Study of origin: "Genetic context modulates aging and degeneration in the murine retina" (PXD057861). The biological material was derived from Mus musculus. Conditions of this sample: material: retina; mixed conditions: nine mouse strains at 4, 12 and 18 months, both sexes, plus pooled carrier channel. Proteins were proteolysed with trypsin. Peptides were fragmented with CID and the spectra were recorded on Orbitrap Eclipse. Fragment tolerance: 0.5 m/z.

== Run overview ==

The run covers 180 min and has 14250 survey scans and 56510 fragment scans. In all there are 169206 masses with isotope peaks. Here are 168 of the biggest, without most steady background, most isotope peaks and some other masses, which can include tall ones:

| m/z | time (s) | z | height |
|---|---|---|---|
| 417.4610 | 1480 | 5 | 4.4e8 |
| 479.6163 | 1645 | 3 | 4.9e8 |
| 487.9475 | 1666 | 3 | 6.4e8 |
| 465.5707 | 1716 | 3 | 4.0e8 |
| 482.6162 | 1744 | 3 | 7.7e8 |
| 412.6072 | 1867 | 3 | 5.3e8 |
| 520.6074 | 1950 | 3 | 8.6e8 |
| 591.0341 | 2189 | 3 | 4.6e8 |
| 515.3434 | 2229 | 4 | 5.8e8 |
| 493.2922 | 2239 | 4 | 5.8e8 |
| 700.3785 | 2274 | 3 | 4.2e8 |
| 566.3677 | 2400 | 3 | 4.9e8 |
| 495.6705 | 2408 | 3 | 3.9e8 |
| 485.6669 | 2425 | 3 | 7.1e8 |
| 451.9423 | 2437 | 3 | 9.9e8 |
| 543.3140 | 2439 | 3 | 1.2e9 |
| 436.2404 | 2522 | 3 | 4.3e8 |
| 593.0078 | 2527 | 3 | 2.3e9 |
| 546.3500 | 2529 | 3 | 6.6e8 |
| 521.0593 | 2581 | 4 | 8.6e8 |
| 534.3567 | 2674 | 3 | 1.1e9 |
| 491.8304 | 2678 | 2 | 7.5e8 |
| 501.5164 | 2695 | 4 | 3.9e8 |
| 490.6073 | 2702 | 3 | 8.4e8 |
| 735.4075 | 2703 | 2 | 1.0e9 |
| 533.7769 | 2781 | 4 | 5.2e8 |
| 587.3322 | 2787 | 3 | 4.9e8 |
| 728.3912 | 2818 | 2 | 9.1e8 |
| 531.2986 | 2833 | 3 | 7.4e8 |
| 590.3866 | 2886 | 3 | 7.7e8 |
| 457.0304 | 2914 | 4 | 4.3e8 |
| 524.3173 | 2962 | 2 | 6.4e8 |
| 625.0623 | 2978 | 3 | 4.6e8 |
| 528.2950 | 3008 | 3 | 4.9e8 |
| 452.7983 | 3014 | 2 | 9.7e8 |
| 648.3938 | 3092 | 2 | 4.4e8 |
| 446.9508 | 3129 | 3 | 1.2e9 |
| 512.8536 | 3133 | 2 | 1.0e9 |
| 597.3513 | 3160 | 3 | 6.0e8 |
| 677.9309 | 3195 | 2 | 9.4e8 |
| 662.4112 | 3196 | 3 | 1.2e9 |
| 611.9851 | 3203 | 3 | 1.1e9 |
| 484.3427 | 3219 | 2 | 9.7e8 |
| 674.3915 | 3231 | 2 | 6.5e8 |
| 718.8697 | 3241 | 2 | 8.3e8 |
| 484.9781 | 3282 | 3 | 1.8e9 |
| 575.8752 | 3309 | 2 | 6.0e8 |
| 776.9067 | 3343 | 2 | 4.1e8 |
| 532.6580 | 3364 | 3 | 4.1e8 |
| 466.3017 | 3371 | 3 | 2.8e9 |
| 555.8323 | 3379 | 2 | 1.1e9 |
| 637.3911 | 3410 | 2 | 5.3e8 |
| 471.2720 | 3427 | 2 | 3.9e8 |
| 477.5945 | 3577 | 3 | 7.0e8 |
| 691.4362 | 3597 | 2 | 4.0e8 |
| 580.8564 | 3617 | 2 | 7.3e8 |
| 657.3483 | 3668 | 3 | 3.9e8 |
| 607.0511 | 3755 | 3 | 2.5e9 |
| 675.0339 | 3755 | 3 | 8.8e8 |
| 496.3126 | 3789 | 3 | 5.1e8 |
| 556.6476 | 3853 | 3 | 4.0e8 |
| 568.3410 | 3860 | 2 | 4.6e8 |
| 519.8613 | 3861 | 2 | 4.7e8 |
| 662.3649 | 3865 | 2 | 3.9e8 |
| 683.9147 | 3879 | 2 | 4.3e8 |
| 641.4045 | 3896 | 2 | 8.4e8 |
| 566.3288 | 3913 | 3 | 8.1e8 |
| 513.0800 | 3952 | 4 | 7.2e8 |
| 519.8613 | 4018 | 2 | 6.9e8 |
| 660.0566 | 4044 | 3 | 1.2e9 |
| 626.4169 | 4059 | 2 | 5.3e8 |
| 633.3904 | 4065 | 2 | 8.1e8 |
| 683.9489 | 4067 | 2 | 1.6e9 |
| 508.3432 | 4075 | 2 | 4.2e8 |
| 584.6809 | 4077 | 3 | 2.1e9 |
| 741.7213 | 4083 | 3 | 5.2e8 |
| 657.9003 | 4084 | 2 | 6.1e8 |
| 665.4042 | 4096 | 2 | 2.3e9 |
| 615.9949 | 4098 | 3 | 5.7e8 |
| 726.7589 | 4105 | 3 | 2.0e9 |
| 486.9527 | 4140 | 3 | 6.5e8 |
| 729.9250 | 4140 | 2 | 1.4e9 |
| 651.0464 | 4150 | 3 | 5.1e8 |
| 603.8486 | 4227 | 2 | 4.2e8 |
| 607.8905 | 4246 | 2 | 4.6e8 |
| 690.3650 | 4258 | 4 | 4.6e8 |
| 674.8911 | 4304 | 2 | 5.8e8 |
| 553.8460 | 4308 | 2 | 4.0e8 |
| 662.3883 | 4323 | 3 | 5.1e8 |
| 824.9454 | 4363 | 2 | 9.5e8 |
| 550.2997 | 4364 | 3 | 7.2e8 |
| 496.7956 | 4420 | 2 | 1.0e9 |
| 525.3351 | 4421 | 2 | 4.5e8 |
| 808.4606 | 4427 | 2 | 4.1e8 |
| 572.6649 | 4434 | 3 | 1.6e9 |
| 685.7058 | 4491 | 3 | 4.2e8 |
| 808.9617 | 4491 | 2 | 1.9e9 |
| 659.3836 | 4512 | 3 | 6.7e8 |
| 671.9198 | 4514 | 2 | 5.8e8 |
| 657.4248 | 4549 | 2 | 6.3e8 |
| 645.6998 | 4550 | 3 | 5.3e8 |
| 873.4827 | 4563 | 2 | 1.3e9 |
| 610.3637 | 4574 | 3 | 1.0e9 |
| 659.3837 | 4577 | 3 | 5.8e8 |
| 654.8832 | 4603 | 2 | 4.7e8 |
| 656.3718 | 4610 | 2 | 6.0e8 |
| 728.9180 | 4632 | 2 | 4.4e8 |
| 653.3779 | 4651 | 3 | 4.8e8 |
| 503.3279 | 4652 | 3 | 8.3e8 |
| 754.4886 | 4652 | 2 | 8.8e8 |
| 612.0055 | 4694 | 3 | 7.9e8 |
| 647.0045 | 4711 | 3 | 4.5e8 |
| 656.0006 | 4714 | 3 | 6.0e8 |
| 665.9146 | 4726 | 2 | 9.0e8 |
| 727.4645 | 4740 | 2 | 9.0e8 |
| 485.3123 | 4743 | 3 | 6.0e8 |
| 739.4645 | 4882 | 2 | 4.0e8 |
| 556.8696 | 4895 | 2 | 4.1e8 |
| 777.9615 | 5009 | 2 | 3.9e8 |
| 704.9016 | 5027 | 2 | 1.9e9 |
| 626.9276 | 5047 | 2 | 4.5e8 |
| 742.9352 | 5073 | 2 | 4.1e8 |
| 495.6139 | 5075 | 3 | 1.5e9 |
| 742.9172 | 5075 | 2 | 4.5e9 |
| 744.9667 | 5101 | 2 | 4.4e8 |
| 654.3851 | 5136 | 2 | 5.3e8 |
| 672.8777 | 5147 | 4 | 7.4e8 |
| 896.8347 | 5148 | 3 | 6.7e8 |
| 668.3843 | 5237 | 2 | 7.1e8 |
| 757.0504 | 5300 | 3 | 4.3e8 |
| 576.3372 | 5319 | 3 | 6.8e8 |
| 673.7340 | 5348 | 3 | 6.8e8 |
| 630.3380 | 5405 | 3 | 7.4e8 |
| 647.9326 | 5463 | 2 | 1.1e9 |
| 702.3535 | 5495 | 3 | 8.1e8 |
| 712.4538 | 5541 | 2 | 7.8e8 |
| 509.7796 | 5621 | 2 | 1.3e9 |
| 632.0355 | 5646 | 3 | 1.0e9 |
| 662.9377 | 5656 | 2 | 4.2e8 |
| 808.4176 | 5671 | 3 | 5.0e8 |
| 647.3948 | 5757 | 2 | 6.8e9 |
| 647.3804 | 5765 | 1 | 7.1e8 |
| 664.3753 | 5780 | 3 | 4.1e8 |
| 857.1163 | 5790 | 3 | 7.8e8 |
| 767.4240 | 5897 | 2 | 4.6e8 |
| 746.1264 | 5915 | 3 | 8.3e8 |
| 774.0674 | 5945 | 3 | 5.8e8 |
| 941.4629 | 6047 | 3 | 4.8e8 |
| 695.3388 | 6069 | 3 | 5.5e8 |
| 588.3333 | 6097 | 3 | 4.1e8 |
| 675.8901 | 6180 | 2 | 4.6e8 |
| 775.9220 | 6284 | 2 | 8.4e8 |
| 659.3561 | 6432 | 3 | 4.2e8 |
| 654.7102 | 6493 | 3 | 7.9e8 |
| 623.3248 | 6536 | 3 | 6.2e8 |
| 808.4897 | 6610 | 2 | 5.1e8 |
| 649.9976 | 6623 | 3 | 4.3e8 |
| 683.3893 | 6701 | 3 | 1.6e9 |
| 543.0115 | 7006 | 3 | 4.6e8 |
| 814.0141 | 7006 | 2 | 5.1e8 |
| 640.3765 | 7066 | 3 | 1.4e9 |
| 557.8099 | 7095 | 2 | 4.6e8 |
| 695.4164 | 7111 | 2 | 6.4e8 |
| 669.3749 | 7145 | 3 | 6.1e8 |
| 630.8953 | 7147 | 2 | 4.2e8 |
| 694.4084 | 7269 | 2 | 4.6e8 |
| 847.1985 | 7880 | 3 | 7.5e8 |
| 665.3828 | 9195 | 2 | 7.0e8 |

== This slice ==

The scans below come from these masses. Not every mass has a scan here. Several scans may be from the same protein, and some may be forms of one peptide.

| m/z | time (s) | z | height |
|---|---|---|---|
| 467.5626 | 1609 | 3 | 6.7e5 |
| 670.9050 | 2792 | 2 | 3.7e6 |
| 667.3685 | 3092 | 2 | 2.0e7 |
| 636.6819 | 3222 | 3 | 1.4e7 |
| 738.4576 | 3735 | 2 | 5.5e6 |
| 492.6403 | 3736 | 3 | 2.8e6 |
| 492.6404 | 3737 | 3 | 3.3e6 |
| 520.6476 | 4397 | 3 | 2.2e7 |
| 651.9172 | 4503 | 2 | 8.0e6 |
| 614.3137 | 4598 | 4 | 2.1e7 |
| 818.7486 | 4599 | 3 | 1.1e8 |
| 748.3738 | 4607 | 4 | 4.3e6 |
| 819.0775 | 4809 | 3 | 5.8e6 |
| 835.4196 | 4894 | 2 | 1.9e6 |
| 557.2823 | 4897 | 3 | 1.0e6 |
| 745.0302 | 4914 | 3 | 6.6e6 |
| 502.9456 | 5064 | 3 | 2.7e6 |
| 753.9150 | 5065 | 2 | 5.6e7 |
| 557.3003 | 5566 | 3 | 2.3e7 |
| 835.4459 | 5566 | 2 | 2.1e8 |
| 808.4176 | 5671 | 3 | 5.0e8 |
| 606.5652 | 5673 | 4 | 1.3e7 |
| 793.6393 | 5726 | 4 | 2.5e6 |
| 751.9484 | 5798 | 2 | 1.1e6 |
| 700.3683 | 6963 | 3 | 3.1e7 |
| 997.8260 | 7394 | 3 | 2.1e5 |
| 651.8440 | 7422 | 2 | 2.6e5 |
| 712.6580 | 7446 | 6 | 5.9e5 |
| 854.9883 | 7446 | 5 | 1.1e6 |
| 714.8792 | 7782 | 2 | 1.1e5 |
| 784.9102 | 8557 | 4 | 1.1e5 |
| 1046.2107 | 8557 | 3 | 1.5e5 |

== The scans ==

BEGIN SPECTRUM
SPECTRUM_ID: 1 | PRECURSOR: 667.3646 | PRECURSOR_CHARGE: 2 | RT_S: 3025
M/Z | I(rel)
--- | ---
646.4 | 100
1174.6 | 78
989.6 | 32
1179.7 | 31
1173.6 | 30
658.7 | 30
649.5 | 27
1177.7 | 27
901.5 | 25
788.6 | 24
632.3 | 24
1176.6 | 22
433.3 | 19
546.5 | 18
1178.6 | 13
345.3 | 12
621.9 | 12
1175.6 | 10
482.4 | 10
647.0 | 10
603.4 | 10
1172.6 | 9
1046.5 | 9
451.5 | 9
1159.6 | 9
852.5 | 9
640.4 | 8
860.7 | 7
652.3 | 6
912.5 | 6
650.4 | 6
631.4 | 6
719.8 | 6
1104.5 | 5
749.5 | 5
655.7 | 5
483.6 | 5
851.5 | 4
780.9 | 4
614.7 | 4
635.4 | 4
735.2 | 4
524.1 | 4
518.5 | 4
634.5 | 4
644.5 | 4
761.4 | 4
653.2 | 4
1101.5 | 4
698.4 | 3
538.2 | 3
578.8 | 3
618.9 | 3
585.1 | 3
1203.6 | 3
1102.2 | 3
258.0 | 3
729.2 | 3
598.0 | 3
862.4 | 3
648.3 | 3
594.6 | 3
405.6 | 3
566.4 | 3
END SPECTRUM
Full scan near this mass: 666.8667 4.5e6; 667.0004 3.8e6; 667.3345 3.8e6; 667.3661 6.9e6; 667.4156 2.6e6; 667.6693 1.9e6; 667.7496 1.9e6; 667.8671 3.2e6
Peak identities: y3 = 345.3, b1 = 433.3, y8++ = 451.5, a2 = 518.5, b2 = 546.5, b3 = 603.4, y5 = 634.5, precursor-H2O++ = 658.7, y7 = 788.6, b5 = 860.7, y8 = 901.5, b6 = 989.6, b7 = 1046.5, b8 = 1159.6
Peptide call: (+304.21)-QIGPC(+57.02)EGIR [high, 99%]
From: Glutamine synthetase (Glul, P15105)

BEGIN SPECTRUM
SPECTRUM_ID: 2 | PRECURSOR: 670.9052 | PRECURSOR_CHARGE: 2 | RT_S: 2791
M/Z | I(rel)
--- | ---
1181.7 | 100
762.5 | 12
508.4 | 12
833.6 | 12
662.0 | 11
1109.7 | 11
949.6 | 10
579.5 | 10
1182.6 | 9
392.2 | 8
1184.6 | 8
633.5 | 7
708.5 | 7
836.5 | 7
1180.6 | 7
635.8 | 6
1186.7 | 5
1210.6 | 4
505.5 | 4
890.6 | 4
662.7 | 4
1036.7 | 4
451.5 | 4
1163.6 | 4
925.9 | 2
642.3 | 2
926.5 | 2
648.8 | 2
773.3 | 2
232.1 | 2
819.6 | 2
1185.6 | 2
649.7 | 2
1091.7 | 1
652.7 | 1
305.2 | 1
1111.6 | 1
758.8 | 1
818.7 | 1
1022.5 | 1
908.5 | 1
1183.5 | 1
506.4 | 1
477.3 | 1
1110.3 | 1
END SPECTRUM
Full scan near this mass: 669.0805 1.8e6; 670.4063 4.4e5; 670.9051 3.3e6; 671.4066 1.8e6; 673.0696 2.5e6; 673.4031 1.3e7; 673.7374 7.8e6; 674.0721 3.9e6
Peak identities: b1 = 392.2, y1 = 451.5, b2 = 505.5, b2 iso1 = 506.4, y2 = 508.4, y3 = 579.5, b3 = 633.5, precursor-H2O++ = 662.0, y4 = 708.5, b4 = 762.5, b5 = 833.6, y5 = 836.5, b6 = 890.6, y6 = 949.6
Peptide call: (+304.21)-SLQEAGK(+304.21) [high, 99%]
From: Monocarboxylate transporter 1 (Slc16a1, P53986)

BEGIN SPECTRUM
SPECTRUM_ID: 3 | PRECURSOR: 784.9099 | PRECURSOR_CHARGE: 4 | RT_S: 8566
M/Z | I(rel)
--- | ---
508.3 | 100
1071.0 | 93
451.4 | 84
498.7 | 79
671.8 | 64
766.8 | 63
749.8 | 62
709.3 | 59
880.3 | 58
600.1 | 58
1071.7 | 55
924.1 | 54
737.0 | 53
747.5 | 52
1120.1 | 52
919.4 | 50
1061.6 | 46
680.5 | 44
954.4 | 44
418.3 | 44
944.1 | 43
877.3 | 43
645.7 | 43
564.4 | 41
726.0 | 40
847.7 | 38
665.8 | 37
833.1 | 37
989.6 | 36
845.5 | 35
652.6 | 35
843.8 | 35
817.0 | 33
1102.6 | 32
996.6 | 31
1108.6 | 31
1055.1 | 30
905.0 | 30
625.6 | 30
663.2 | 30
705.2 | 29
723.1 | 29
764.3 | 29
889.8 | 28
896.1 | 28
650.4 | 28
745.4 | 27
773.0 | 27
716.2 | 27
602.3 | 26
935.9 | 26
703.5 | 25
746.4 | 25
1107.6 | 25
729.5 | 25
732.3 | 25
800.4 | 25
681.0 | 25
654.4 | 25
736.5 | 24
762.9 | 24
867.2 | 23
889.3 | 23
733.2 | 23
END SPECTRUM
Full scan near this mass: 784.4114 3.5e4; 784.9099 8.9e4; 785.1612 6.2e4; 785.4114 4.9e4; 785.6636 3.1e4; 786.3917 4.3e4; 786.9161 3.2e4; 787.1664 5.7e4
Peak identities: y1 = 451.4, y2 = 508.3, y3-NH3 = 654.4, b10++ = 737.0, y4 = 800.4, y11++ = 833.1, y12++ = 889.8, b13++ = 924.1, y13++ = 954.4, b6 or b14++ = 989.6, y6 = 996.6, b15++ = 1071.0
Peptide call: (+304.21)-NLELSQIQEIVDC(+57.02)MYPVEYGK(+304.21) [high, 99%]
From: cGMP-dependent protein kinase 1 (Prkg1, P0C605)

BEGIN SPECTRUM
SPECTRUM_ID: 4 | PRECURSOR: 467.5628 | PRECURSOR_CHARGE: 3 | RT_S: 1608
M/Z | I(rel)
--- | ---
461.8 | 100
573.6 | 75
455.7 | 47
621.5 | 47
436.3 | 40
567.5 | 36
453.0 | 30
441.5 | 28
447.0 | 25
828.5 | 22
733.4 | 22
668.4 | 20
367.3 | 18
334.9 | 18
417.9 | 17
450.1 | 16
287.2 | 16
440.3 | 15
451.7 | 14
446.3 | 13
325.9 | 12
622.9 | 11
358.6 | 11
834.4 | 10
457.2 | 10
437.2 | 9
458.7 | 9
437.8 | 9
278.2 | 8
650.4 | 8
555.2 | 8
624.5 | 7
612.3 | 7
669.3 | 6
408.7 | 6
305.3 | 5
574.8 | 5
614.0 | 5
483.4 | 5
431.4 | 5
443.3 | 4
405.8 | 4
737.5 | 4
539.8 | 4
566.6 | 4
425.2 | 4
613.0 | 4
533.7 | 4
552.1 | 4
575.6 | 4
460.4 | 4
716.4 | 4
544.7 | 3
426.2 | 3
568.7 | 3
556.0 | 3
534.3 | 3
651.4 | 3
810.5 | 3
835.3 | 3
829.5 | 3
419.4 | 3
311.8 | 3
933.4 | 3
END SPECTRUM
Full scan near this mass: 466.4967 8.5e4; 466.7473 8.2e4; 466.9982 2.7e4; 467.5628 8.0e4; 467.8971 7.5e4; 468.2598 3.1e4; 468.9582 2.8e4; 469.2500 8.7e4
Peak identities: y4++ = 287.2, y5++ = 367.3, y6++ = 417.9, y3 = 436.3, y3 iso1 = 437.2, a1 = 440.3, precursor-H2O+++ = 461.8, b5++ = 483.4, b2 = 567.5, y4 = 573.6, b7++ = 614.0, b3-H2O = 650.4, b3-H2O iso1 = 651.4, b3 = 668.4, b3 iso1 = 669.3, y5 = 733.4, b4-H2O = 810.5, b4 = 828.5, b4 iso1 = 829.5, y6 = 834.4, y6 iso1 = 835.3, y7 = 933.4
Peptide call: (+304.21)-YVTC(+57.02)HTC(+57.02)R [high, 99%]
From: Eukaryotic translation initiation factor 2 subunit 2 (Eif2s2, Q99L45)

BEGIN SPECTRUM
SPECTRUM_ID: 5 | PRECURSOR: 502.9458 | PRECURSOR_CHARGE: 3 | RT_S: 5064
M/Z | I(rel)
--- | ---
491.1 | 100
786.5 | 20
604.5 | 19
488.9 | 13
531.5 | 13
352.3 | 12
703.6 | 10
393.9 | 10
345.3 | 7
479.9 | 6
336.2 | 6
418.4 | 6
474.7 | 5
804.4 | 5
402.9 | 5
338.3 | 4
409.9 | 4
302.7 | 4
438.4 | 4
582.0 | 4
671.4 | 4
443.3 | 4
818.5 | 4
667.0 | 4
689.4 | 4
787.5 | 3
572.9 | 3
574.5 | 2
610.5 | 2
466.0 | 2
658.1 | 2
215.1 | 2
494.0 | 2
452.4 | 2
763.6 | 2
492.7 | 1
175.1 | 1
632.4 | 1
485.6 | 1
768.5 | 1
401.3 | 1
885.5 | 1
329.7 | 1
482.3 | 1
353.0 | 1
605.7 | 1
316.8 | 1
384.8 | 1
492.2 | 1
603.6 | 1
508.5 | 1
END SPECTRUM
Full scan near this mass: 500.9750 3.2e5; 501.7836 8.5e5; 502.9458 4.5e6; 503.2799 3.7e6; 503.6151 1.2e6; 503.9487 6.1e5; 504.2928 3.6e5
Peak identities: y7-H2O++ = 336.2, b3++ = 352.3, y8-H2O++ = 393.9, y8++ = 402.9, b1 = 418.4, b5++ = 438.4, y9-H2O++ = 443.3, b6-H2O++ = 479.9, b6++ = 488.9, y5 = 531.5, b8-H2O++ = 572.9, b8++ = 582.0, b2 = 604.5, b2 iso1 = 605.7, b9++ = 610.5, y6 = 632.4, b10++ = 667.0, y7-H2O = 671.4, y7 = 689.4, b3 = 703.6, y8-H2O = 786.5, y8-H2O iso1 = 787.5, y8 = 804.4, b4 = 818.5
Peptide call: (+304.21)-IWVDGTGEGLR [high, 99%]
From: Glutamine synthetase (Glul, P15105)

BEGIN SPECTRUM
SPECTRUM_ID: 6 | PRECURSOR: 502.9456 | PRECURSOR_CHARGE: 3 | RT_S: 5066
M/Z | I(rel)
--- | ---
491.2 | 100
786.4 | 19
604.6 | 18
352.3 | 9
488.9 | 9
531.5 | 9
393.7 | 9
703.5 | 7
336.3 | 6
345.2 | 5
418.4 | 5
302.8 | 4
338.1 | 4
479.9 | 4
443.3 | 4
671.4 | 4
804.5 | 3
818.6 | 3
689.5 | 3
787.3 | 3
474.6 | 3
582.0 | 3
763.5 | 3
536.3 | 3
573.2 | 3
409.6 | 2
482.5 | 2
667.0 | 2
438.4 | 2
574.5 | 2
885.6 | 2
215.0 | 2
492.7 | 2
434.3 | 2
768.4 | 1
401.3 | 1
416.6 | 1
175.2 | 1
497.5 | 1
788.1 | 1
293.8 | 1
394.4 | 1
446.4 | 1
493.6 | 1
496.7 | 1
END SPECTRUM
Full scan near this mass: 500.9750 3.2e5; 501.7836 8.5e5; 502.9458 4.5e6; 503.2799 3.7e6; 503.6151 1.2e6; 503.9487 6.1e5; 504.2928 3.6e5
The same precursor as scan 5 and at about the same time. Shared peaks include that scan's b4, b5++, b6++, b8++, b10++, y5, y7 and y8.
Peak identities: y7-H2O++ = 336.3, b3++ = 352.3, y8-H2O++ = 393.7, b1 = 418.4, b5++ = 438.4, b6-H2O++ = 479.9, b6++ = 488.9, y5 = 531.5, b8++ = 582.0, b2 = 604.6, b10++ = 667.0, y7-H2O = 671.4, y7 = 689.5, b3 = 703.5, y8-H2O = 786.4, y8-H2O iso1 = 787.3, y8 = 804.5, b4 = 818.6
Peptide call: (+304.21)-IWVDGTGEGLR [high, 99%]
From: Glutamine synthetase (Glul, P15105)

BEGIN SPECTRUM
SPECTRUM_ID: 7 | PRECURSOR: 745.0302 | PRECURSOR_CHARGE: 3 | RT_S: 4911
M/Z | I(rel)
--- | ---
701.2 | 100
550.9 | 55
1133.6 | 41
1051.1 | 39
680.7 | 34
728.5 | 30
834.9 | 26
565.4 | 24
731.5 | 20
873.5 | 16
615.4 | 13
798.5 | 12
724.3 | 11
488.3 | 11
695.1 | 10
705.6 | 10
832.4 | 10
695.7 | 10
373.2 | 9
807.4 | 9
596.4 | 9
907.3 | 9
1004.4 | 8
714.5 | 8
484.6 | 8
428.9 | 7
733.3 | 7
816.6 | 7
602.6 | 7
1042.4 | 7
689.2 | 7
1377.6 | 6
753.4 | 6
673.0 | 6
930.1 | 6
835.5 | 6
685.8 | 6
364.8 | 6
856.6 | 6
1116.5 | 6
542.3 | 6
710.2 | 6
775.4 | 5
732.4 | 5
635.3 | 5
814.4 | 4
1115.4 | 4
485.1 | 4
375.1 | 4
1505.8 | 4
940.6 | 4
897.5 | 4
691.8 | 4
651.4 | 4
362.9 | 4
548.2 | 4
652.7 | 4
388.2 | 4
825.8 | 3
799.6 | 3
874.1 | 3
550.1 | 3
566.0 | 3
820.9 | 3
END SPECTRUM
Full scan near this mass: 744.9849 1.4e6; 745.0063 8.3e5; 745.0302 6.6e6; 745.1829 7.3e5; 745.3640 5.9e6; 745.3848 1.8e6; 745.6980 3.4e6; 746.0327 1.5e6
Peak identities: y3++ = 364.8, b3 = 375.1, y4++ = 428.9, b4 = 488.3, y6++ = 550.9, y2 = 565.4, y7++ = 615.4, y8++ = 673.0, b12-H2O++ = 680.7, y9++ = 701.2, b6-NH3 = 714.5, y3 = 728.5, b6 = 731.5, b6 iso1 = 732.4, b13++ = 753.4, y11-H2O++ = 807.4, b7-H2O = 814.4, y11++ = 816.6, b7 = 832.4, b14++ = 834.9, y4 = 856.6, y12++ = 873.5, y13++ = 930.1, b9 = 1004.4, b15++ = 1051.1, b10-NH3 = 1116.5, b10 = 1133.6, b12 = 1377.6, b13 = 1505.8
Peptide call: TC(+57.02)LLNETGDEPFQYK(+304.21)N [high, 99%]
From: Glutamine synthetase (Glul, P15105)

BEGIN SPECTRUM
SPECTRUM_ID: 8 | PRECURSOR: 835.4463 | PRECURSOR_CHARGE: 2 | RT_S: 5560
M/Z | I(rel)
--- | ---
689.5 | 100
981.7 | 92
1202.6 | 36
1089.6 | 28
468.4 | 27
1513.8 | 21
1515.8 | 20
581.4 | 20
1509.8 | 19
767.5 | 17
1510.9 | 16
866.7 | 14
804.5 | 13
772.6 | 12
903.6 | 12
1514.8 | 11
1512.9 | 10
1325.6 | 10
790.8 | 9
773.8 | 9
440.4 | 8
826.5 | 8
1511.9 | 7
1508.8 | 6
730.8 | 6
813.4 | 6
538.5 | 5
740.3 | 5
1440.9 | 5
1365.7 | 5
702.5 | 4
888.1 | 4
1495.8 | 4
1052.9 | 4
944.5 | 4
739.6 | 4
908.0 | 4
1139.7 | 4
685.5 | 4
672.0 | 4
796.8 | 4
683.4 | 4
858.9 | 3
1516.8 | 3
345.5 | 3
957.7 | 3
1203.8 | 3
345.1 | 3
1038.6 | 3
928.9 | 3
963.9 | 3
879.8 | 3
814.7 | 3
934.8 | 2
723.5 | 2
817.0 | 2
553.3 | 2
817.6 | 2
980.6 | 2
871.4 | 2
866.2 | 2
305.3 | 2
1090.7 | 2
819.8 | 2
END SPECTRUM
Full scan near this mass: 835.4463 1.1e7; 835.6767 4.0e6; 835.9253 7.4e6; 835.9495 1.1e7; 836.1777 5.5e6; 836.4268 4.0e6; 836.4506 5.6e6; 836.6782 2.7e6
Compared with scan 5, this peptide measures about 163.06 Da heavier. The peaks in common include that scan's y7 and y8. Shifted by that mass: scan 5's b1 to 581.4 (b2 here), b2 to 767.5 (b3 here), b3 to 866.7 (b4 here), b4 to 981.7 (b5 here).
Peak identities: a1 = 440.4, b1 = 468.4, b2 = 581.4, y7 = 689.5, a3 = 739.6, b3 = 767.5, y8 = 804.5, precursor-H2O++ = 826.5, b4 = 866.7, y9 = 903.6, b5 = 981.7, b6 = 1038.6, y10 = 1089.6, y10 iso1 = 1090.7, b7 = 1139.7, y11 = 1202.6, y11 iso1 = 1203.8, b9 = 1325.6, b11 = 1495.8
Peptide call: (+304.21)-YIWVDGTGEGLR [high, 99%]
From: Glutamine synthetase (Glul, P15105)

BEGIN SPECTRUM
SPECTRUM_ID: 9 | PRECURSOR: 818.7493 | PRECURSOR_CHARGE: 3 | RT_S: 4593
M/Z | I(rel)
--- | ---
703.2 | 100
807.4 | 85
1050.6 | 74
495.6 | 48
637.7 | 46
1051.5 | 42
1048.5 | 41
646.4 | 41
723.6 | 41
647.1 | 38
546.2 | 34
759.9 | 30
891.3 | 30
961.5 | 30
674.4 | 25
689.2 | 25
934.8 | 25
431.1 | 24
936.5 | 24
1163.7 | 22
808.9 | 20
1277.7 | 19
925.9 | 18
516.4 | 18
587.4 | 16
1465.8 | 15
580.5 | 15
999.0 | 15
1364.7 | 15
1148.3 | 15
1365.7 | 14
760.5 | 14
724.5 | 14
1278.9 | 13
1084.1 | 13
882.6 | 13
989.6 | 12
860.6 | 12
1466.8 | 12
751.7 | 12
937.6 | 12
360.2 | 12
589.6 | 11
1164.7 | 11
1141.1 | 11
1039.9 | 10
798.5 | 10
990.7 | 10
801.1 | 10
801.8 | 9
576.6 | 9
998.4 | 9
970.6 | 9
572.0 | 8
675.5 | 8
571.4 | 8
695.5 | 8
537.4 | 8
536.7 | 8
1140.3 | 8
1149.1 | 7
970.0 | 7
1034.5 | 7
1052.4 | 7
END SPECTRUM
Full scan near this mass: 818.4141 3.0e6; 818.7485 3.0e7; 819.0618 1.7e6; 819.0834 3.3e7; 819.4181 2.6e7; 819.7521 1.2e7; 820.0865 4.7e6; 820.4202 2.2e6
Peak identities: y3 = 360.2, b5++ = 431.1, b6++ = 495.6, y5 = 516.4, b7++ = 546.2, y6 = 587.4, b8++ = 589.6, y18+++ or b9++ = 646.4, y7 = 674.4, y7 iso1 = 675.5, a4 = 695.5, b10++ = 703.2, b4 = 723.6, b4 iso1 = 724.5, b11++ = 759.9, b5 = 860.6, b13++ = 891.3, b14++ = 934.8, y9 = 936.5, y9 iso1 = 937.6, b15++ = 970.0, b6 = 989.6, b17++ = 1048.5, y10 = 1050.6, y10 iso1 = 1051.5, y11 = 1163.7, y11 iso1 = 1164.7, y12 = 1277.7, y12 iso1 = 1278.9, y13 = 1364.7, y13 iso1 = 1365.7, y14 = 1465.8, y14 iso1 = 1466.8
Peptide call: (+304.21)-LTGFHETSNINDFSAGVANR [high, 99%]
From: Glutamine synthetase (Glul, P15105)

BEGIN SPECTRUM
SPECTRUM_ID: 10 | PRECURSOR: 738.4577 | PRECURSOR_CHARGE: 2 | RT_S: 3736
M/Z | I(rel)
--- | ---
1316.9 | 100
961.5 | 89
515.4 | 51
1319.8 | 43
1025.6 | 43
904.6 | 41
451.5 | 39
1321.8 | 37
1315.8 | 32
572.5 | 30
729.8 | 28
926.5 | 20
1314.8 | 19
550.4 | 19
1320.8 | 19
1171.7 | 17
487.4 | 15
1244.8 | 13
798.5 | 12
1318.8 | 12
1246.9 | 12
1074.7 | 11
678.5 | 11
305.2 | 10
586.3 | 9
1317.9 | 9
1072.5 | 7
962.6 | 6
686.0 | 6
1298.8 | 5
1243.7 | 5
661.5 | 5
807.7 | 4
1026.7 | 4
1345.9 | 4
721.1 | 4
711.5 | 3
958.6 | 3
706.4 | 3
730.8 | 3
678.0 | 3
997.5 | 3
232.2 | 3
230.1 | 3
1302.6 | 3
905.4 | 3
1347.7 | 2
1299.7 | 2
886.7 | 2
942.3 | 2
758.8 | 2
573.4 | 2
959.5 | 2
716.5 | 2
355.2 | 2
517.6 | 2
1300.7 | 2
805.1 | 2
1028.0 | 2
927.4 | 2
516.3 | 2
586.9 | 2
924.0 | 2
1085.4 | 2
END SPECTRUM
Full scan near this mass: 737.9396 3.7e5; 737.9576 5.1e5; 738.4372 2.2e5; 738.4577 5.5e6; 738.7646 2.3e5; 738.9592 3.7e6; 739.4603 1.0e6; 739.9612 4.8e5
Peak identities: y1 = 451.5, a2 = 487.4, b2 = 515.4, b2 iso1 = 516.3, y2 = 550.4, b3 = 572.5, b3 iso1 = 573.4, y3-NH3 = 661.5, y3 = 678.5, precursor-H2O++ = 729.8, b5 = 798.5, y4 = 807.7, y5-H2O = 886.7, y5 = 904.6, b6 = 926.5, b6 iso1 = 927.4, y6 = 961.5, y6 iso1 = 962.6, b7 = 1025.6, b7 iso1 = 1026.7, y7 = 1074.7
Peptide call: (+304.21)-PIGPEQVK(+304.21) [high, 99%]
From: Monocarboxylate transporter 1 (Slc16a1, P53986)

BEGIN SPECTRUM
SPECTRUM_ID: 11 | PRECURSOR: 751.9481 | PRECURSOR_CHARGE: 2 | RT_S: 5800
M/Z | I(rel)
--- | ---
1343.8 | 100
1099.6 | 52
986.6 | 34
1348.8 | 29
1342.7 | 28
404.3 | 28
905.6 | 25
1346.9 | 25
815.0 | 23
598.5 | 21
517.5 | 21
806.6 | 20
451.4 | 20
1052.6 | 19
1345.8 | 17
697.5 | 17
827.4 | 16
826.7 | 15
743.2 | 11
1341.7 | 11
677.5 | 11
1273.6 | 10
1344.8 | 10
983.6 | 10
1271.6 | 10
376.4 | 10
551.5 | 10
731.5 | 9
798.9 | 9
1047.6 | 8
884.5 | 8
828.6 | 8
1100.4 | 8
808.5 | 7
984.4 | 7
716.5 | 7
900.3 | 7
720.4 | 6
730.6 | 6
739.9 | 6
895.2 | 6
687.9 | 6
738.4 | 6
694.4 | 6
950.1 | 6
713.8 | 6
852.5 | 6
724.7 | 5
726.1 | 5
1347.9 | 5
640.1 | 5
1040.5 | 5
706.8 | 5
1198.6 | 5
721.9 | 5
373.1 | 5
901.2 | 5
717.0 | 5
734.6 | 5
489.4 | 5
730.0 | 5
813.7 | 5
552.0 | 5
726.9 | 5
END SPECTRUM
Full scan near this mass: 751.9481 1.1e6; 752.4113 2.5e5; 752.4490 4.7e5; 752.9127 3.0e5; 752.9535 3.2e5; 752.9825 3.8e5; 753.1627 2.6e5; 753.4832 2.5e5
Peak identities: a1 = 376.4, b1 = 404.3, y1 = 451.4, a2 = 489.4, b2 = 517.5, y2 = 598.5, b3 = 677.5, y3 = 697.5, precursor-H2O++ = 743.2, b4 = 806.6, y4-H2O = 808.5, y4 = 826.7, b5 = 905.6, y5 = 986.6, b6 = 1052.6, y6 = 1099.6, y6 iso1 = 1100.4
Peptide call: (+304.21)-VLC(+57.02)EVFK(+304.21) [high, 99%]
From: Glutamine synthetase (Glul, P15105)

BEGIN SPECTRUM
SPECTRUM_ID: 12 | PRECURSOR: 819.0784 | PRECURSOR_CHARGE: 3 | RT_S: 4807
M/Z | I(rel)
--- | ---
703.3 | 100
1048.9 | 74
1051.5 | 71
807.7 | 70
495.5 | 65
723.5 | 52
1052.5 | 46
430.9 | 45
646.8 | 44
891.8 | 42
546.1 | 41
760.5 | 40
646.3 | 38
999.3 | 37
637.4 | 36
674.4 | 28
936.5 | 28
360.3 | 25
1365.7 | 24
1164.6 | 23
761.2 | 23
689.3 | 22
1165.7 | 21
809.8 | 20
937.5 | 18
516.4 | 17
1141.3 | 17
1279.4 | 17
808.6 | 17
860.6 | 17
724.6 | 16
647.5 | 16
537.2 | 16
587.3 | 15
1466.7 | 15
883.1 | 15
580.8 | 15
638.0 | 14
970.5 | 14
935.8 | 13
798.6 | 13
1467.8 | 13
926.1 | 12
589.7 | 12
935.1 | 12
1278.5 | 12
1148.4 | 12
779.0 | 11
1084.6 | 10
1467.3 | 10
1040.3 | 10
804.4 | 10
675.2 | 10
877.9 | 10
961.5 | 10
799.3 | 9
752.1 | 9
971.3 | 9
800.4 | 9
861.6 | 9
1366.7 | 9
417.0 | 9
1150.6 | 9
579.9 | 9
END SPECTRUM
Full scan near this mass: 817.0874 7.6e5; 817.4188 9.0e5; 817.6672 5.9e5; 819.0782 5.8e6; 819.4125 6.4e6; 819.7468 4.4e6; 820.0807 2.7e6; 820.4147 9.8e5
Relative to scan 9, this peptide measures about 0.99 Da heavier. Recurring here: that scan's b14++, b15++, b17++, y3, y5, y6, y7 and y9.
Peak identities: y3 = 360.3, b5++ = 430.9, b6++ = 495.5, y5 = 516.4, b7++ = 546.1, y6 = 587.3, b9++ or y18+++ = 646.3, y7 = 674.4, y7 iso1 = 675.2, b10++ = 703.3, b4 = 723.5, b4 iso1 = 724.6, b11++ = 760.5, y15++ = 798.6, y8-NH3 = 804.4, b5 = 860.6, b5 iso1 = 861.6, b13++ = 891.8, b14-H2O++ = 926.1, b14++ = 935.1, y9 = 936.5, y9 iso1 = 937.5, b15-H2O++ or a6 = 961.5, b15++ = 970.5, b16++ = 999.3, b17++ = 1048.9, y10 = 1051.5, y10 iso1 = 1052.5, b19++ = 1141.3, y11 = 1164.6, y11 iso1 = 1165.7, y12 = 1278.5, y13 = 1365.7, y13 iso1 = 1366.7, y14 = 1466.7
Peptide call: (+304.21)-LTGFHETSNIN(+0.98)DFSAGVANR [fairly high, 95%]
From: Glutamine synthetase (Glul, P15105)

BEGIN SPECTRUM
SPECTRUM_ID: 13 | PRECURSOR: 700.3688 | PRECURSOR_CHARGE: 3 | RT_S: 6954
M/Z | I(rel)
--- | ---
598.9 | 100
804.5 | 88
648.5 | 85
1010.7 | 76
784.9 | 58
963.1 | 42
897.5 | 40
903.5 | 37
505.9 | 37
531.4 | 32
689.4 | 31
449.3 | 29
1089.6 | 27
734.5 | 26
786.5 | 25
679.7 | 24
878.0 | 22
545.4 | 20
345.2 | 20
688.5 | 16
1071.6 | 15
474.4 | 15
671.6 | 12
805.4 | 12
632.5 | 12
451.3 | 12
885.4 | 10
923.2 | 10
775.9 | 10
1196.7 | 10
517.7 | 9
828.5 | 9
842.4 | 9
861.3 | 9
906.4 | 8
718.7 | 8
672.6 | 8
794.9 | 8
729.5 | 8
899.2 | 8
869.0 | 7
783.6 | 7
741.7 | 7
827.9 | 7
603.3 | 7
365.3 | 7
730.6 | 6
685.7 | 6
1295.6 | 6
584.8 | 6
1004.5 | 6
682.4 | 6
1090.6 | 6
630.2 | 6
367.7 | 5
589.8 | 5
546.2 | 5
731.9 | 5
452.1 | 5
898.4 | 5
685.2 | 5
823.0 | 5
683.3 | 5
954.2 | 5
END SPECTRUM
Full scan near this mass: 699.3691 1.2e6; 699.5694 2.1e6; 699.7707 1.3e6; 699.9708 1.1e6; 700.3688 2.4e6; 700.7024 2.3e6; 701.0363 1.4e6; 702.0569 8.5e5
Against scan 8, the neutral mass is about 429.21 Da heavier. Shared peaks include scan 8's y7, y8, y9 and y10. Shifted by that mass: scan 8's b1 to 897.5 (b5 here), b2 to 1010.7 (b6 here), b3 to 1196.7 (b7 here).
Peak identities: y3 = 345.2, b5++ = 449.3, y4 = 474.4, b6++ = 505.9, y5 = 531.4, y10++ = 545.4, b7++ = 598.9, b3 = 603.3, y6 = 632.5, b8++ = 648.5, y7 = 689.4, b4 = 734.5, y8-H2O = 786.5, y8 = 804.5, y8 iso1 = 805.4, b13++ = 878.0, b5 = 897.5, b5 iso1 = 898.4, y9 = 903.5, b14++ = 906.4, b15-H2O++ = 954.2, b15++ = 963.1, b6 = 1010.7, y10-H2O = 1071.6, y10 = 1089.6, y10 iso1 = 1090.6, b7 = 1196.7
Peptide call: (+304.21)-VQAMYIWVDGTGEGLR [high, 99%]
From: Glutamine synthetase (Glul, P15105)

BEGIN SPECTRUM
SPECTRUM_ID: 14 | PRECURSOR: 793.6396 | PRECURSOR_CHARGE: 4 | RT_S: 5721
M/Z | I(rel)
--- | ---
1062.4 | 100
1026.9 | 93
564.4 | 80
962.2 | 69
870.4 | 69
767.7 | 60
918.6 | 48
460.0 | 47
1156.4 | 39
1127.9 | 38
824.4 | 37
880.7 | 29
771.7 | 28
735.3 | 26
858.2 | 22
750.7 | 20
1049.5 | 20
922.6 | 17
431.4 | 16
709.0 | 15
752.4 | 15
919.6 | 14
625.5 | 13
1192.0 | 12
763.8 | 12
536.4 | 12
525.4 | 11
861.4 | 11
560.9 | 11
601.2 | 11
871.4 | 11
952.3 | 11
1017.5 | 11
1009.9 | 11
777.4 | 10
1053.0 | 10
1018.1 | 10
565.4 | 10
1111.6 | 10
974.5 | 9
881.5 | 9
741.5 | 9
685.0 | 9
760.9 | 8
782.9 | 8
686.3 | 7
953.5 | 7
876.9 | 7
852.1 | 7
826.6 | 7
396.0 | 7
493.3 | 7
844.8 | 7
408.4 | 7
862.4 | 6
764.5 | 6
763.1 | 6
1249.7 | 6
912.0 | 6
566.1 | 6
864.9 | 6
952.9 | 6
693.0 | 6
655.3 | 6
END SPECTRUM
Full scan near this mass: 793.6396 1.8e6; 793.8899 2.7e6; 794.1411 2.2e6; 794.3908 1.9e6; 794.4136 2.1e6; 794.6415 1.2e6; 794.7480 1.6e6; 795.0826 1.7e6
Peak identities: b7++ = 460.0, b2 = 493.3, a3 = 536.4, b3 = 564.4, b3 iso1 = 565.4, y6 = 601.2, y15+++ = 685.0, y10++ = 693.0, y11++ = 750.7, y17+++ = 752.4, b12++ = 763.8, y12++ = 824.4, b18+++ = 858.2, b6 = 861.4, b6 iso1 = 862.4, y21+++ = 870.4, y13++ = 880.7, b7 = 918.6, b7 iso1 = 919.6, y9 = 952.3, y14++ = 962.2, y15++ = 1026.9, b8 = 1049.5, y16++ = 1062.4, y17++ = 1127.9, y18++ = 1156.4, y19++ = 1192.0, b10 = 1249.7
Peptide call: (+304.21)-MGAPEAGMAEYLFDK(+304.21)HTLGHGDES [high, 99%]
From: Ferritin heavy chain (Fth1, P09528)

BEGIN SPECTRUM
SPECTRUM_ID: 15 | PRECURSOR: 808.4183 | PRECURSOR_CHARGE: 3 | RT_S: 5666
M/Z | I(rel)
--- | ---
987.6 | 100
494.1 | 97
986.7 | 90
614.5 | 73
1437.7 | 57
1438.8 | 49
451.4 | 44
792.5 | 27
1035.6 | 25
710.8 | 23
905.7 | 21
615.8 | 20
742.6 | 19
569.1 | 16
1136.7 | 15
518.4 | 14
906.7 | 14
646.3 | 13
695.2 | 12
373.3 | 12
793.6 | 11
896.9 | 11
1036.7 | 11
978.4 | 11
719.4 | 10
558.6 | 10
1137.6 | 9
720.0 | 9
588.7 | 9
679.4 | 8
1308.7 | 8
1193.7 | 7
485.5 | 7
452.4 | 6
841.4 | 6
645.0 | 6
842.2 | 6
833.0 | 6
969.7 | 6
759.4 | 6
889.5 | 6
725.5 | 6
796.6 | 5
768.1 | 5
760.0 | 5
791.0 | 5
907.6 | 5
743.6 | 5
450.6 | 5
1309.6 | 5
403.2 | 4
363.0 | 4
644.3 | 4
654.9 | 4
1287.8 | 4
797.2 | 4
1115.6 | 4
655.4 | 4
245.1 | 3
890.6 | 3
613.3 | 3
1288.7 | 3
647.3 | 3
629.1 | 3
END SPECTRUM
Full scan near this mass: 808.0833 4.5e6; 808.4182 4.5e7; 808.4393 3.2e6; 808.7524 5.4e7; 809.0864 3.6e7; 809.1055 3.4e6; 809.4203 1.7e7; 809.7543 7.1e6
Peak identities: y1 = 451.4, y1 iso1 = 452.4, y5++ = 494.1, b6++ = 518.4, y6++ = 558.6, b7++ = 569.1, y2 = 614.5, y7++ = 615.8, y8++ = 644.3, b9++ = 654.9, b3 = 679.4, y9++ = 695.2, b10++ = 719.4, y3-NH3 = 725.5, y3 = 742.6, y3 iso1 = 743.6, b11++ = 768.1, b4 = 792.5, b4 iso1 = 793.6, b12++ = 841.4, b13++ = 905.7, y5 = 986.7, b6 = 1035.6, b6 iso1 = 1036.7, y6 = 1115.6, b7 = 1136.7, b7 iso1 = 1137.6, b8 = 1193.7, y8 = 1287.8, y8 iso1 = 1288.7, b9 = 1308.7, b9 iso1 = 1309.6, b10 = 1437.7, b10 iso1 = 1438.8
Peptide call: (+304.21)-TC(+57.02)LLNETGDEPFQYK(+304.21) [high, 99%]
From: Glutamine synthetase (Glul, P15105)

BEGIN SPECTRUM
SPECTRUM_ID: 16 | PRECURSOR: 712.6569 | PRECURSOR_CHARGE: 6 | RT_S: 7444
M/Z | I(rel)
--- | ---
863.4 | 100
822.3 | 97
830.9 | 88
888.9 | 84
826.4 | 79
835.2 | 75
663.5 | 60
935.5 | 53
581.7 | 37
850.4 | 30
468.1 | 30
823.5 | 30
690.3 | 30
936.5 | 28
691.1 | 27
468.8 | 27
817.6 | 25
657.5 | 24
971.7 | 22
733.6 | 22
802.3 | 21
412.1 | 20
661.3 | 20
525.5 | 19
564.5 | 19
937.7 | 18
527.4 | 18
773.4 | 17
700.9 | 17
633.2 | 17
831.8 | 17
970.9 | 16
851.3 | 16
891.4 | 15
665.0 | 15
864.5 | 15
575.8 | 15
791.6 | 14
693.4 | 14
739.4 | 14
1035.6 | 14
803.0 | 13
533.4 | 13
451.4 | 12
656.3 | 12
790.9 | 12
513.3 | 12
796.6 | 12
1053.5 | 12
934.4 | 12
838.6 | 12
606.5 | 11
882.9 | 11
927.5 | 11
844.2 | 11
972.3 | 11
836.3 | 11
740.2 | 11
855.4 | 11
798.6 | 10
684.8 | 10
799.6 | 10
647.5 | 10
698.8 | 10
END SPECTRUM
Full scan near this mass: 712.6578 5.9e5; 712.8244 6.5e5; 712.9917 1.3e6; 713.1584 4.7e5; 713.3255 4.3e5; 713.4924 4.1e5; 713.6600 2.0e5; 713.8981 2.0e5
Peak identities: b3 = 693.4, b4 = 822.3, b5 = 935.5, b5 iso1 = 936.5, y17++ = 970.9
Peptide call: (+304.21)-C(+57.02)VEELPEWNFDGSSTFQSEGSNSDMYLHPVAMFR [high, 99%]
From: Glutamine synthetase (Glul, P15105)

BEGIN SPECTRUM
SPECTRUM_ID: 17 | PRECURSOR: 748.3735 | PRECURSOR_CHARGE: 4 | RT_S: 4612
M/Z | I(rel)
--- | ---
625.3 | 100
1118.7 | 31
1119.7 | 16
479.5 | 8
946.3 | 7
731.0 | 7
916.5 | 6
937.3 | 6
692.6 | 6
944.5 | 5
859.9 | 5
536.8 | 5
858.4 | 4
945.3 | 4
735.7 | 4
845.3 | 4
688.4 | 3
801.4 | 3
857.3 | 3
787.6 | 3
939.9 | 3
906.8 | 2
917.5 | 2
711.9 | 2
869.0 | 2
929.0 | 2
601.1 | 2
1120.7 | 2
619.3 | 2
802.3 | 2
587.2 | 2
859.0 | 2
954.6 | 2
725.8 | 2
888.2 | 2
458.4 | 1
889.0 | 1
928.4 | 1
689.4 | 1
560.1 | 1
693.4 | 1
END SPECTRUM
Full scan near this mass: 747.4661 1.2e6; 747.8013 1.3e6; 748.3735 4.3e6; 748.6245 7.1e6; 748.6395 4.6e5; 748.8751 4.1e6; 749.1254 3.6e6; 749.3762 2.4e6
Peak identities: b6++ = 536.8, b13+++ = 625.3, y6 = 688.4, y6 iso1 = 689.4, y7 = 787.6, b4 = 801.4, b4 iso1 = 802.3, y8 = 858.4, b5 = 916.5, b5 iso1 = 917.5, b13++ = 937.3, y10 = 1118.7, y10 iso1 = 1119.7
Peptide call: (+304.21)-GYFEDRRPSANC(+57.02)DPYAVTEAIVR [high, 99%]
From: Glutamine synthetase (Glul, P15105)

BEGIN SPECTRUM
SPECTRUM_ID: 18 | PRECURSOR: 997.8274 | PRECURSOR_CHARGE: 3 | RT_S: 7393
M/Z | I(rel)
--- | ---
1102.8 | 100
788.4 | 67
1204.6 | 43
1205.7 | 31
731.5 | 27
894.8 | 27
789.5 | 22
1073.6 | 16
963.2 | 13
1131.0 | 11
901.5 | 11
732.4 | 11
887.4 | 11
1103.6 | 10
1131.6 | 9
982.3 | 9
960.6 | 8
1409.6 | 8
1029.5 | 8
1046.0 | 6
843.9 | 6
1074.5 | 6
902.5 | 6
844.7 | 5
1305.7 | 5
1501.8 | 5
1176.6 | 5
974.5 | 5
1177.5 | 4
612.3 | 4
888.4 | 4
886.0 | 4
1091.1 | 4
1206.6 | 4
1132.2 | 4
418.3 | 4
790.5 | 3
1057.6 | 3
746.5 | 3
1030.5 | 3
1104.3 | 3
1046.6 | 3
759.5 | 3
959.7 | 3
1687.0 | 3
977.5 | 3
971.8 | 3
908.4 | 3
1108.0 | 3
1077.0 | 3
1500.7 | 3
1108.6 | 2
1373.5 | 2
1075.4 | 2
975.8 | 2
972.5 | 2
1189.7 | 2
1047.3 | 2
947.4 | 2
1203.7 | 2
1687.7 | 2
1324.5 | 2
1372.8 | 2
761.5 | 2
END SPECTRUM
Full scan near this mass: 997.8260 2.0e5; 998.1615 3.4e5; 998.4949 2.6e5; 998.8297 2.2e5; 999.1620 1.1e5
Peak identities: b1 = 418.3, y6 = 731.5, y6 iso1 = 732.4, y7 = 788.4, y7 iso1 = 789.5, b13++ = 843.9, y15++ = 894.8, y8 = 901.5, y8 iso1 = 902.5, b14++ = 908.4, b7 = 974.5, b15++ = 982.3, y9 = 1029.5, y9 iso1 = 1030.5, b16++ = 1046.0, b8 = 1073.6, b8 iso1 = 1074.5, b17++ = 1102.8, b18++ = 1131.0, y10 = 1176.6, y10 iso1 = 1177.5, b9 = 1204.6, b9 iso1 = 1205.7, y11 = 1305.7, b11 = 1372.8, b12 = 1500.7
Peptide call: (+304.21)-ITGTN(-17.03)AEVMPAQWEFQIGPC(+57.02)EGIR [medium, 65%]
From: Glutamine synthetase (Glul, P15105), if the peptide is right

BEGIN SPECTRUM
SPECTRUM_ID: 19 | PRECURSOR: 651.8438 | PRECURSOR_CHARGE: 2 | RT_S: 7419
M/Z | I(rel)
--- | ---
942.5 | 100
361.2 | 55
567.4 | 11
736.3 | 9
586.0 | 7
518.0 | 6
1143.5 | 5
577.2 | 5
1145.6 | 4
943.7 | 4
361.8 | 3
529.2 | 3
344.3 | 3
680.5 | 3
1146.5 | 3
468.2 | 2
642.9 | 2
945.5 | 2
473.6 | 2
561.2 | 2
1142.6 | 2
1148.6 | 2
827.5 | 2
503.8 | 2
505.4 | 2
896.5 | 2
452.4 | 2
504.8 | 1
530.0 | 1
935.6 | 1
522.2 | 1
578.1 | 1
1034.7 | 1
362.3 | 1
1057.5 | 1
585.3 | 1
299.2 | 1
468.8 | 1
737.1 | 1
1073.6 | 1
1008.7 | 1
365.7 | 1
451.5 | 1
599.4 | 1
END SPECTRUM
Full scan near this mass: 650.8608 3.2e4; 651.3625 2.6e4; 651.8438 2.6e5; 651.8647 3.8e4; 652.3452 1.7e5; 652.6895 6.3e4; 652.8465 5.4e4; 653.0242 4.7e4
Peak identities: y2-NH3 = 344.3, y2 = 361.2, b2 = 567.4, precursor-H2O++ = 642.9, b3 = 680.5, y5 = 736.3, y5 iso1 = 737.1, b5 = 942.5, b5 iso1 = 943.7
Peptide call: (+304.21)-FDIFDWR [fairly high, 90%]
From: Monocarboxylate transporter 1 (Slc16a1, P53986)

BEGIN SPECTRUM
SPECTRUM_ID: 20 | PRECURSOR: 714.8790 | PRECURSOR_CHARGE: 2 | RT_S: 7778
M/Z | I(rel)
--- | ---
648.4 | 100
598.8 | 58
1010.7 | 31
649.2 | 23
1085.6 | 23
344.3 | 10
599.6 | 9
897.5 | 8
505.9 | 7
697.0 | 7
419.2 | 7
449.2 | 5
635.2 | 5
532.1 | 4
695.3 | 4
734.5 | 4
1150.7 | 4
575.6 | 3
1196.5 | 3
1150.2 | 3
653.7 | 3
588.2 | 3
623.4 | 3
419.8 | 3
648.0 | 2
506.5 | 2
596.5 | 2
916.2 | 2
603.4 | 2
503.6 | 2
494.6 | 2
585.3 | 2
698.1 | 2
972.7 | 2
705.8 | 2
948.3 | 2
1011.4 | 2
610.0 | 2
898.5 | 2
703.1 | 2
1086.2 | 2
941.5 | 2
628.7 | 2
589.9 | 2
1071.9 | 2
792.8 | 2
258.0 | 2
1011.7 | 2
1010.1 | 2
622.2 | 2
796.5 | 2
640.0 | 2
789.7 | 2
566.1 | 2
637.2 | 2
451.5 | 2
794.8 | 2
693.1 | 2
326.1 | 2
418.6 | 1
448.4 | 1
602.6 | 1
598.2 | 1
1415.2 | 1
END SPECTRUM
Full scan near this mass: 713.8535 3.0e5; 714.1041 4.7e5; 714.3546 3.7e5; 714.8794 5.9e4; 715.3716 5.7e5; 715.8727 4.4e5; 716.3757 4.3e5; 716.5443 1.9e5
Relative to scan 13, the neutral mass is about 670.34 Da lighter. Recurring here: scan 13's b3, b4, b6 and b7. Shifted by that mass: that scan's y10 to 419.2 (y3 here).
Peak identities: y3 = 419.2, a3 = 575.6, b3-H2O = 585.3, b3 = 603.4, y5 = 695.3, precursor-H2O++ = 705.8, b4 = 734.5, b6 = 1010.7, b7 = 1196.5
Peptide call: (+304.21)-VQAMYIWVD [fairly high, 85%]
From: Glutamine synthetase (Glul, P15105)

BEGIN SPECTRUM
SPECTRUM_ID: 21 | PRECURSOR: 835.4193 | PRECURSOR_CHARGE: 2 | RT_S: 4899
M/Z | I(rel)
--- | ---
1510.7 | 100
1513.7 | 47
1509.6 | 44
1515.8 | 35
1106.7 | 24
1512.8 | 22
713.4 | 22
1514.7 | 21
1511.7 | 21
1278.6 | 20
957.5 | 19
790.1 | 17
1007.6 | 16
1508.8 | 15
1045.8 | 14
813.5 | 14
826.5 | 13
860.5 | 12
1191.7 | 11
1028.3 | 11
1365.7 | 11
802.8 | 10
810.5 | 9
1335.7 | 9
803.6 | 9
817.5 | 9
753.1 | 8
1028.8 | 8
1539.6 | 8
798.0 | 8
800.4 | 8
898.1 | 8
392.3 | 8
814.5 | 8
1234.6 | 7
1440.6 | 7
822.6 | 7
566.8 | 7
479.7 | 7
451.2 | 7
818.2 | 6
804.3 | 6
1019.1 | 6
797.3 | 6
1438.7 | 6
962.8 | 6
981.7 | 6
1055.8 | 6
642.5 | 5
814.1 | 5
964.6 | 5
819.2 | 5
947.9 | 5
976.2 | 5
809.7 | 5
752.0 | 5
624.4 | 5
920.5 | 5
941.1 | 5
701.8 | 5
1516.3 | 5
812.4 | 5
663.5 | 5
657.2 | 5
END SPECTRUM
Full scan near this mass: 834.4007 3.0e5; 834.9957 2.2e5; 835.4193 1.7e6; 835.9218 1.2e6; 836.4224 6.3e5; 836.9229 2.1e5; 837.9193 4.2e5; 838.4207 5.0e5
Peak identities: b1 = 392.3, b3-H2O = 624.4, b3 = 642.5, y5 = 663.5, b4 = 713.4, y6 = 810.5, precursor-H2O++ = 826.5, b5 = 860.5, y7 = 957.5, b6 = 1007.6, b7 = 1106.7, y9 = 1191.7, b8 = 1234.6, y10 = 1278.6, b9 = 1335.7
Peptide call: (+304.21)-SSYAFFVQTC(+57.02)R [high, 99%]
From: High mobility group protein B1 (Hmgb1, P63158) (or a close relative)

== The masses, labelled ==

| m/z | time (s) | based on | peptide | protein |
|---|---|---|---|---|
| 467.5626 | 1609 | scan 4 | (+304.21)-YVTC(+57.02)HTC(+57.02)R | Eif2s2 |
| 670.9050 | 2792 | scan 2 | (+304.21)-SLQEAGK(+304.21) | Slc16a1 |
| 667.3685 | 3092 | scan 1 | (+304.21)-QIGPC(+57.02)EGIR | Glul |
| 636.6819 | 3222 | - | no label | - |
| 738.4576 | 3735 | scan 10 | (+304.21)-PIGPEQVK(+304.21) | Slc16a1 |
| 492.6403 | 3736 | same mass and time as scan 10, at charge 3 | (+304.21)-PIGPEQVK(+304.21) | Slc16a1 |
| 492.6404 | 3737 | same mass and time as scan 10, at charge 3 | (+304.21)-PIGPEQVK(+304.21) | Slc16a1 |
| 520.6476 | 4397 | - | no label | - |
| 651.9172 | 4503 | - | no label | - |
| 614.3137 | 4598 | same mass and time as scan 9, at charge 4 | (+304.21)-LTGFHETSNINDFSAGVANR | Glul |
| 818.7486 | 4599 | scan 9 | (+304.21)-LTGFHETSNINDFSAGVANR | Glul |
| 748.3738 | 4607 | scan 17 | (+304.21)-GYFEDRRPSANC(+57.02)DPYAVTEAIVR | Glul |
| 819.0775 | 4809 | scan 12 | (+304.21)-LTGFHETSNIN(+0.98)DFSAGVANR | Glul |
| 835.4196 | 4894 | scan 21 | (+304.21)-SSYAFFVQTC(+57.02)R | Hmgb1 (or a close relative) |
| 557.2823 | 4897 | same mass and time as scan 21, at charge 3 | (+304.21)-SSYAFFVQTC(+57.02)R | Hmgb1 (or a close relative) |
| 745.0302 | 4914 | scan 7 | TC(+57.02)LLNETGDEPFQYK(+304.21)N | Glul |
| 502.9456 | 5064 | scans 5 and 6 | (+304.21)-IWVDGTGEGLR | Glul |
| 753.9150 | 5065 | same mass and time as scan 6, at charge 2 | (+304.21)-IWVDGTGEGLR | Glul |
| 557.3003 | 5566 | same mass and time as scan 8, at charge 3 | (+304.21)-YIWVDGTGEGLR | Glul |
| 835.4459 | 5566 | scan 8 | (+304.21)-YIWVDGTGEGLR | Glul |
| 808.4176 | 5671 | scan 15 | (+304.21)-TC(+57.02)LLNETGDEPFQYK(+304.21) | Glul |
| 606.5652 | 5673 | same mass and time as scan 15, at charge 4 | (+304.21)-TC(+57.02)LLNETGDEPFQYK(+304.21) | Glul |
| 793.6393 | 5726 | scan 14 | (+304.21)-MGAPEAGMAEYLFDK(+304.21)HTLGHGDES | Fth1 |
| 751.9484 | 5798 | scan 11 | (+304.21)-VLC(+57.02)EVFK(+304.21) | Glul |
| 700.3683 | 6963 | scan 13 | (+304.21)-VQAMYIWVDGTGEGLR | Glul |
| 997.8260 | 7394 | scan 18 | (+304.21)-ITGTN(-17.03)AEVMPAQWEFQIGPC(+57.02)EGIR (uncertain) | Glul, if the peptide is right |
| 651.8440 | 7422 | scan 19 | (+304.21)-FDIFDWR | Slc16a1 |
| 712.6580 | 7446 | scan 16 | (+304.21)-C(+57.02)VEELPEWNFDGSSTFQSEGSNSDMYLHPVAMFR | Glul |
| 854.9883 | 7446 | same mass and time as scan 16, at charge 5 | (+304.21)-C(+57.02)VEELPEWNFDGSSTFQSEGSNSDMYLHPVAMFR | Glul |
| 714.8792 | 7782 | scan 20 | (+304.21)-VQAMYIWVD | Glul |
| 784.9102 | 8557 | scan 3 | (+304.21)-NLELSQIQEIVDC(+57.02)MYPVEYGK(+304.21) | Prkg1 |
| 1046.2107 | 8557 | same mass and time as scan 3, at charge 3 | (+304.21)-NLELSQIQEIVDC(+57.02)MYPVEYGK(+304.21) | Prkg1 |

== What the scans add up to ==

- Scans 1, 5, 6, 7, 8, 9, 11, 12, 13, 15, 16, 17 and 20: 11 peptides of Glutamine synthetase (Glul, P15105). These scans cover residues 26-41, 53-86, 97-103, 205-213, 300-319 and 335-373 of its 373 residues. Scan 18 may belong here too.
- Scans 2, 10 and 19: 3 peptides of Monocarboxylate transporter 1 (Slc16a1, P53986). These scans cover residues 169-175, 197-204 and 213-219 of its 493 residues.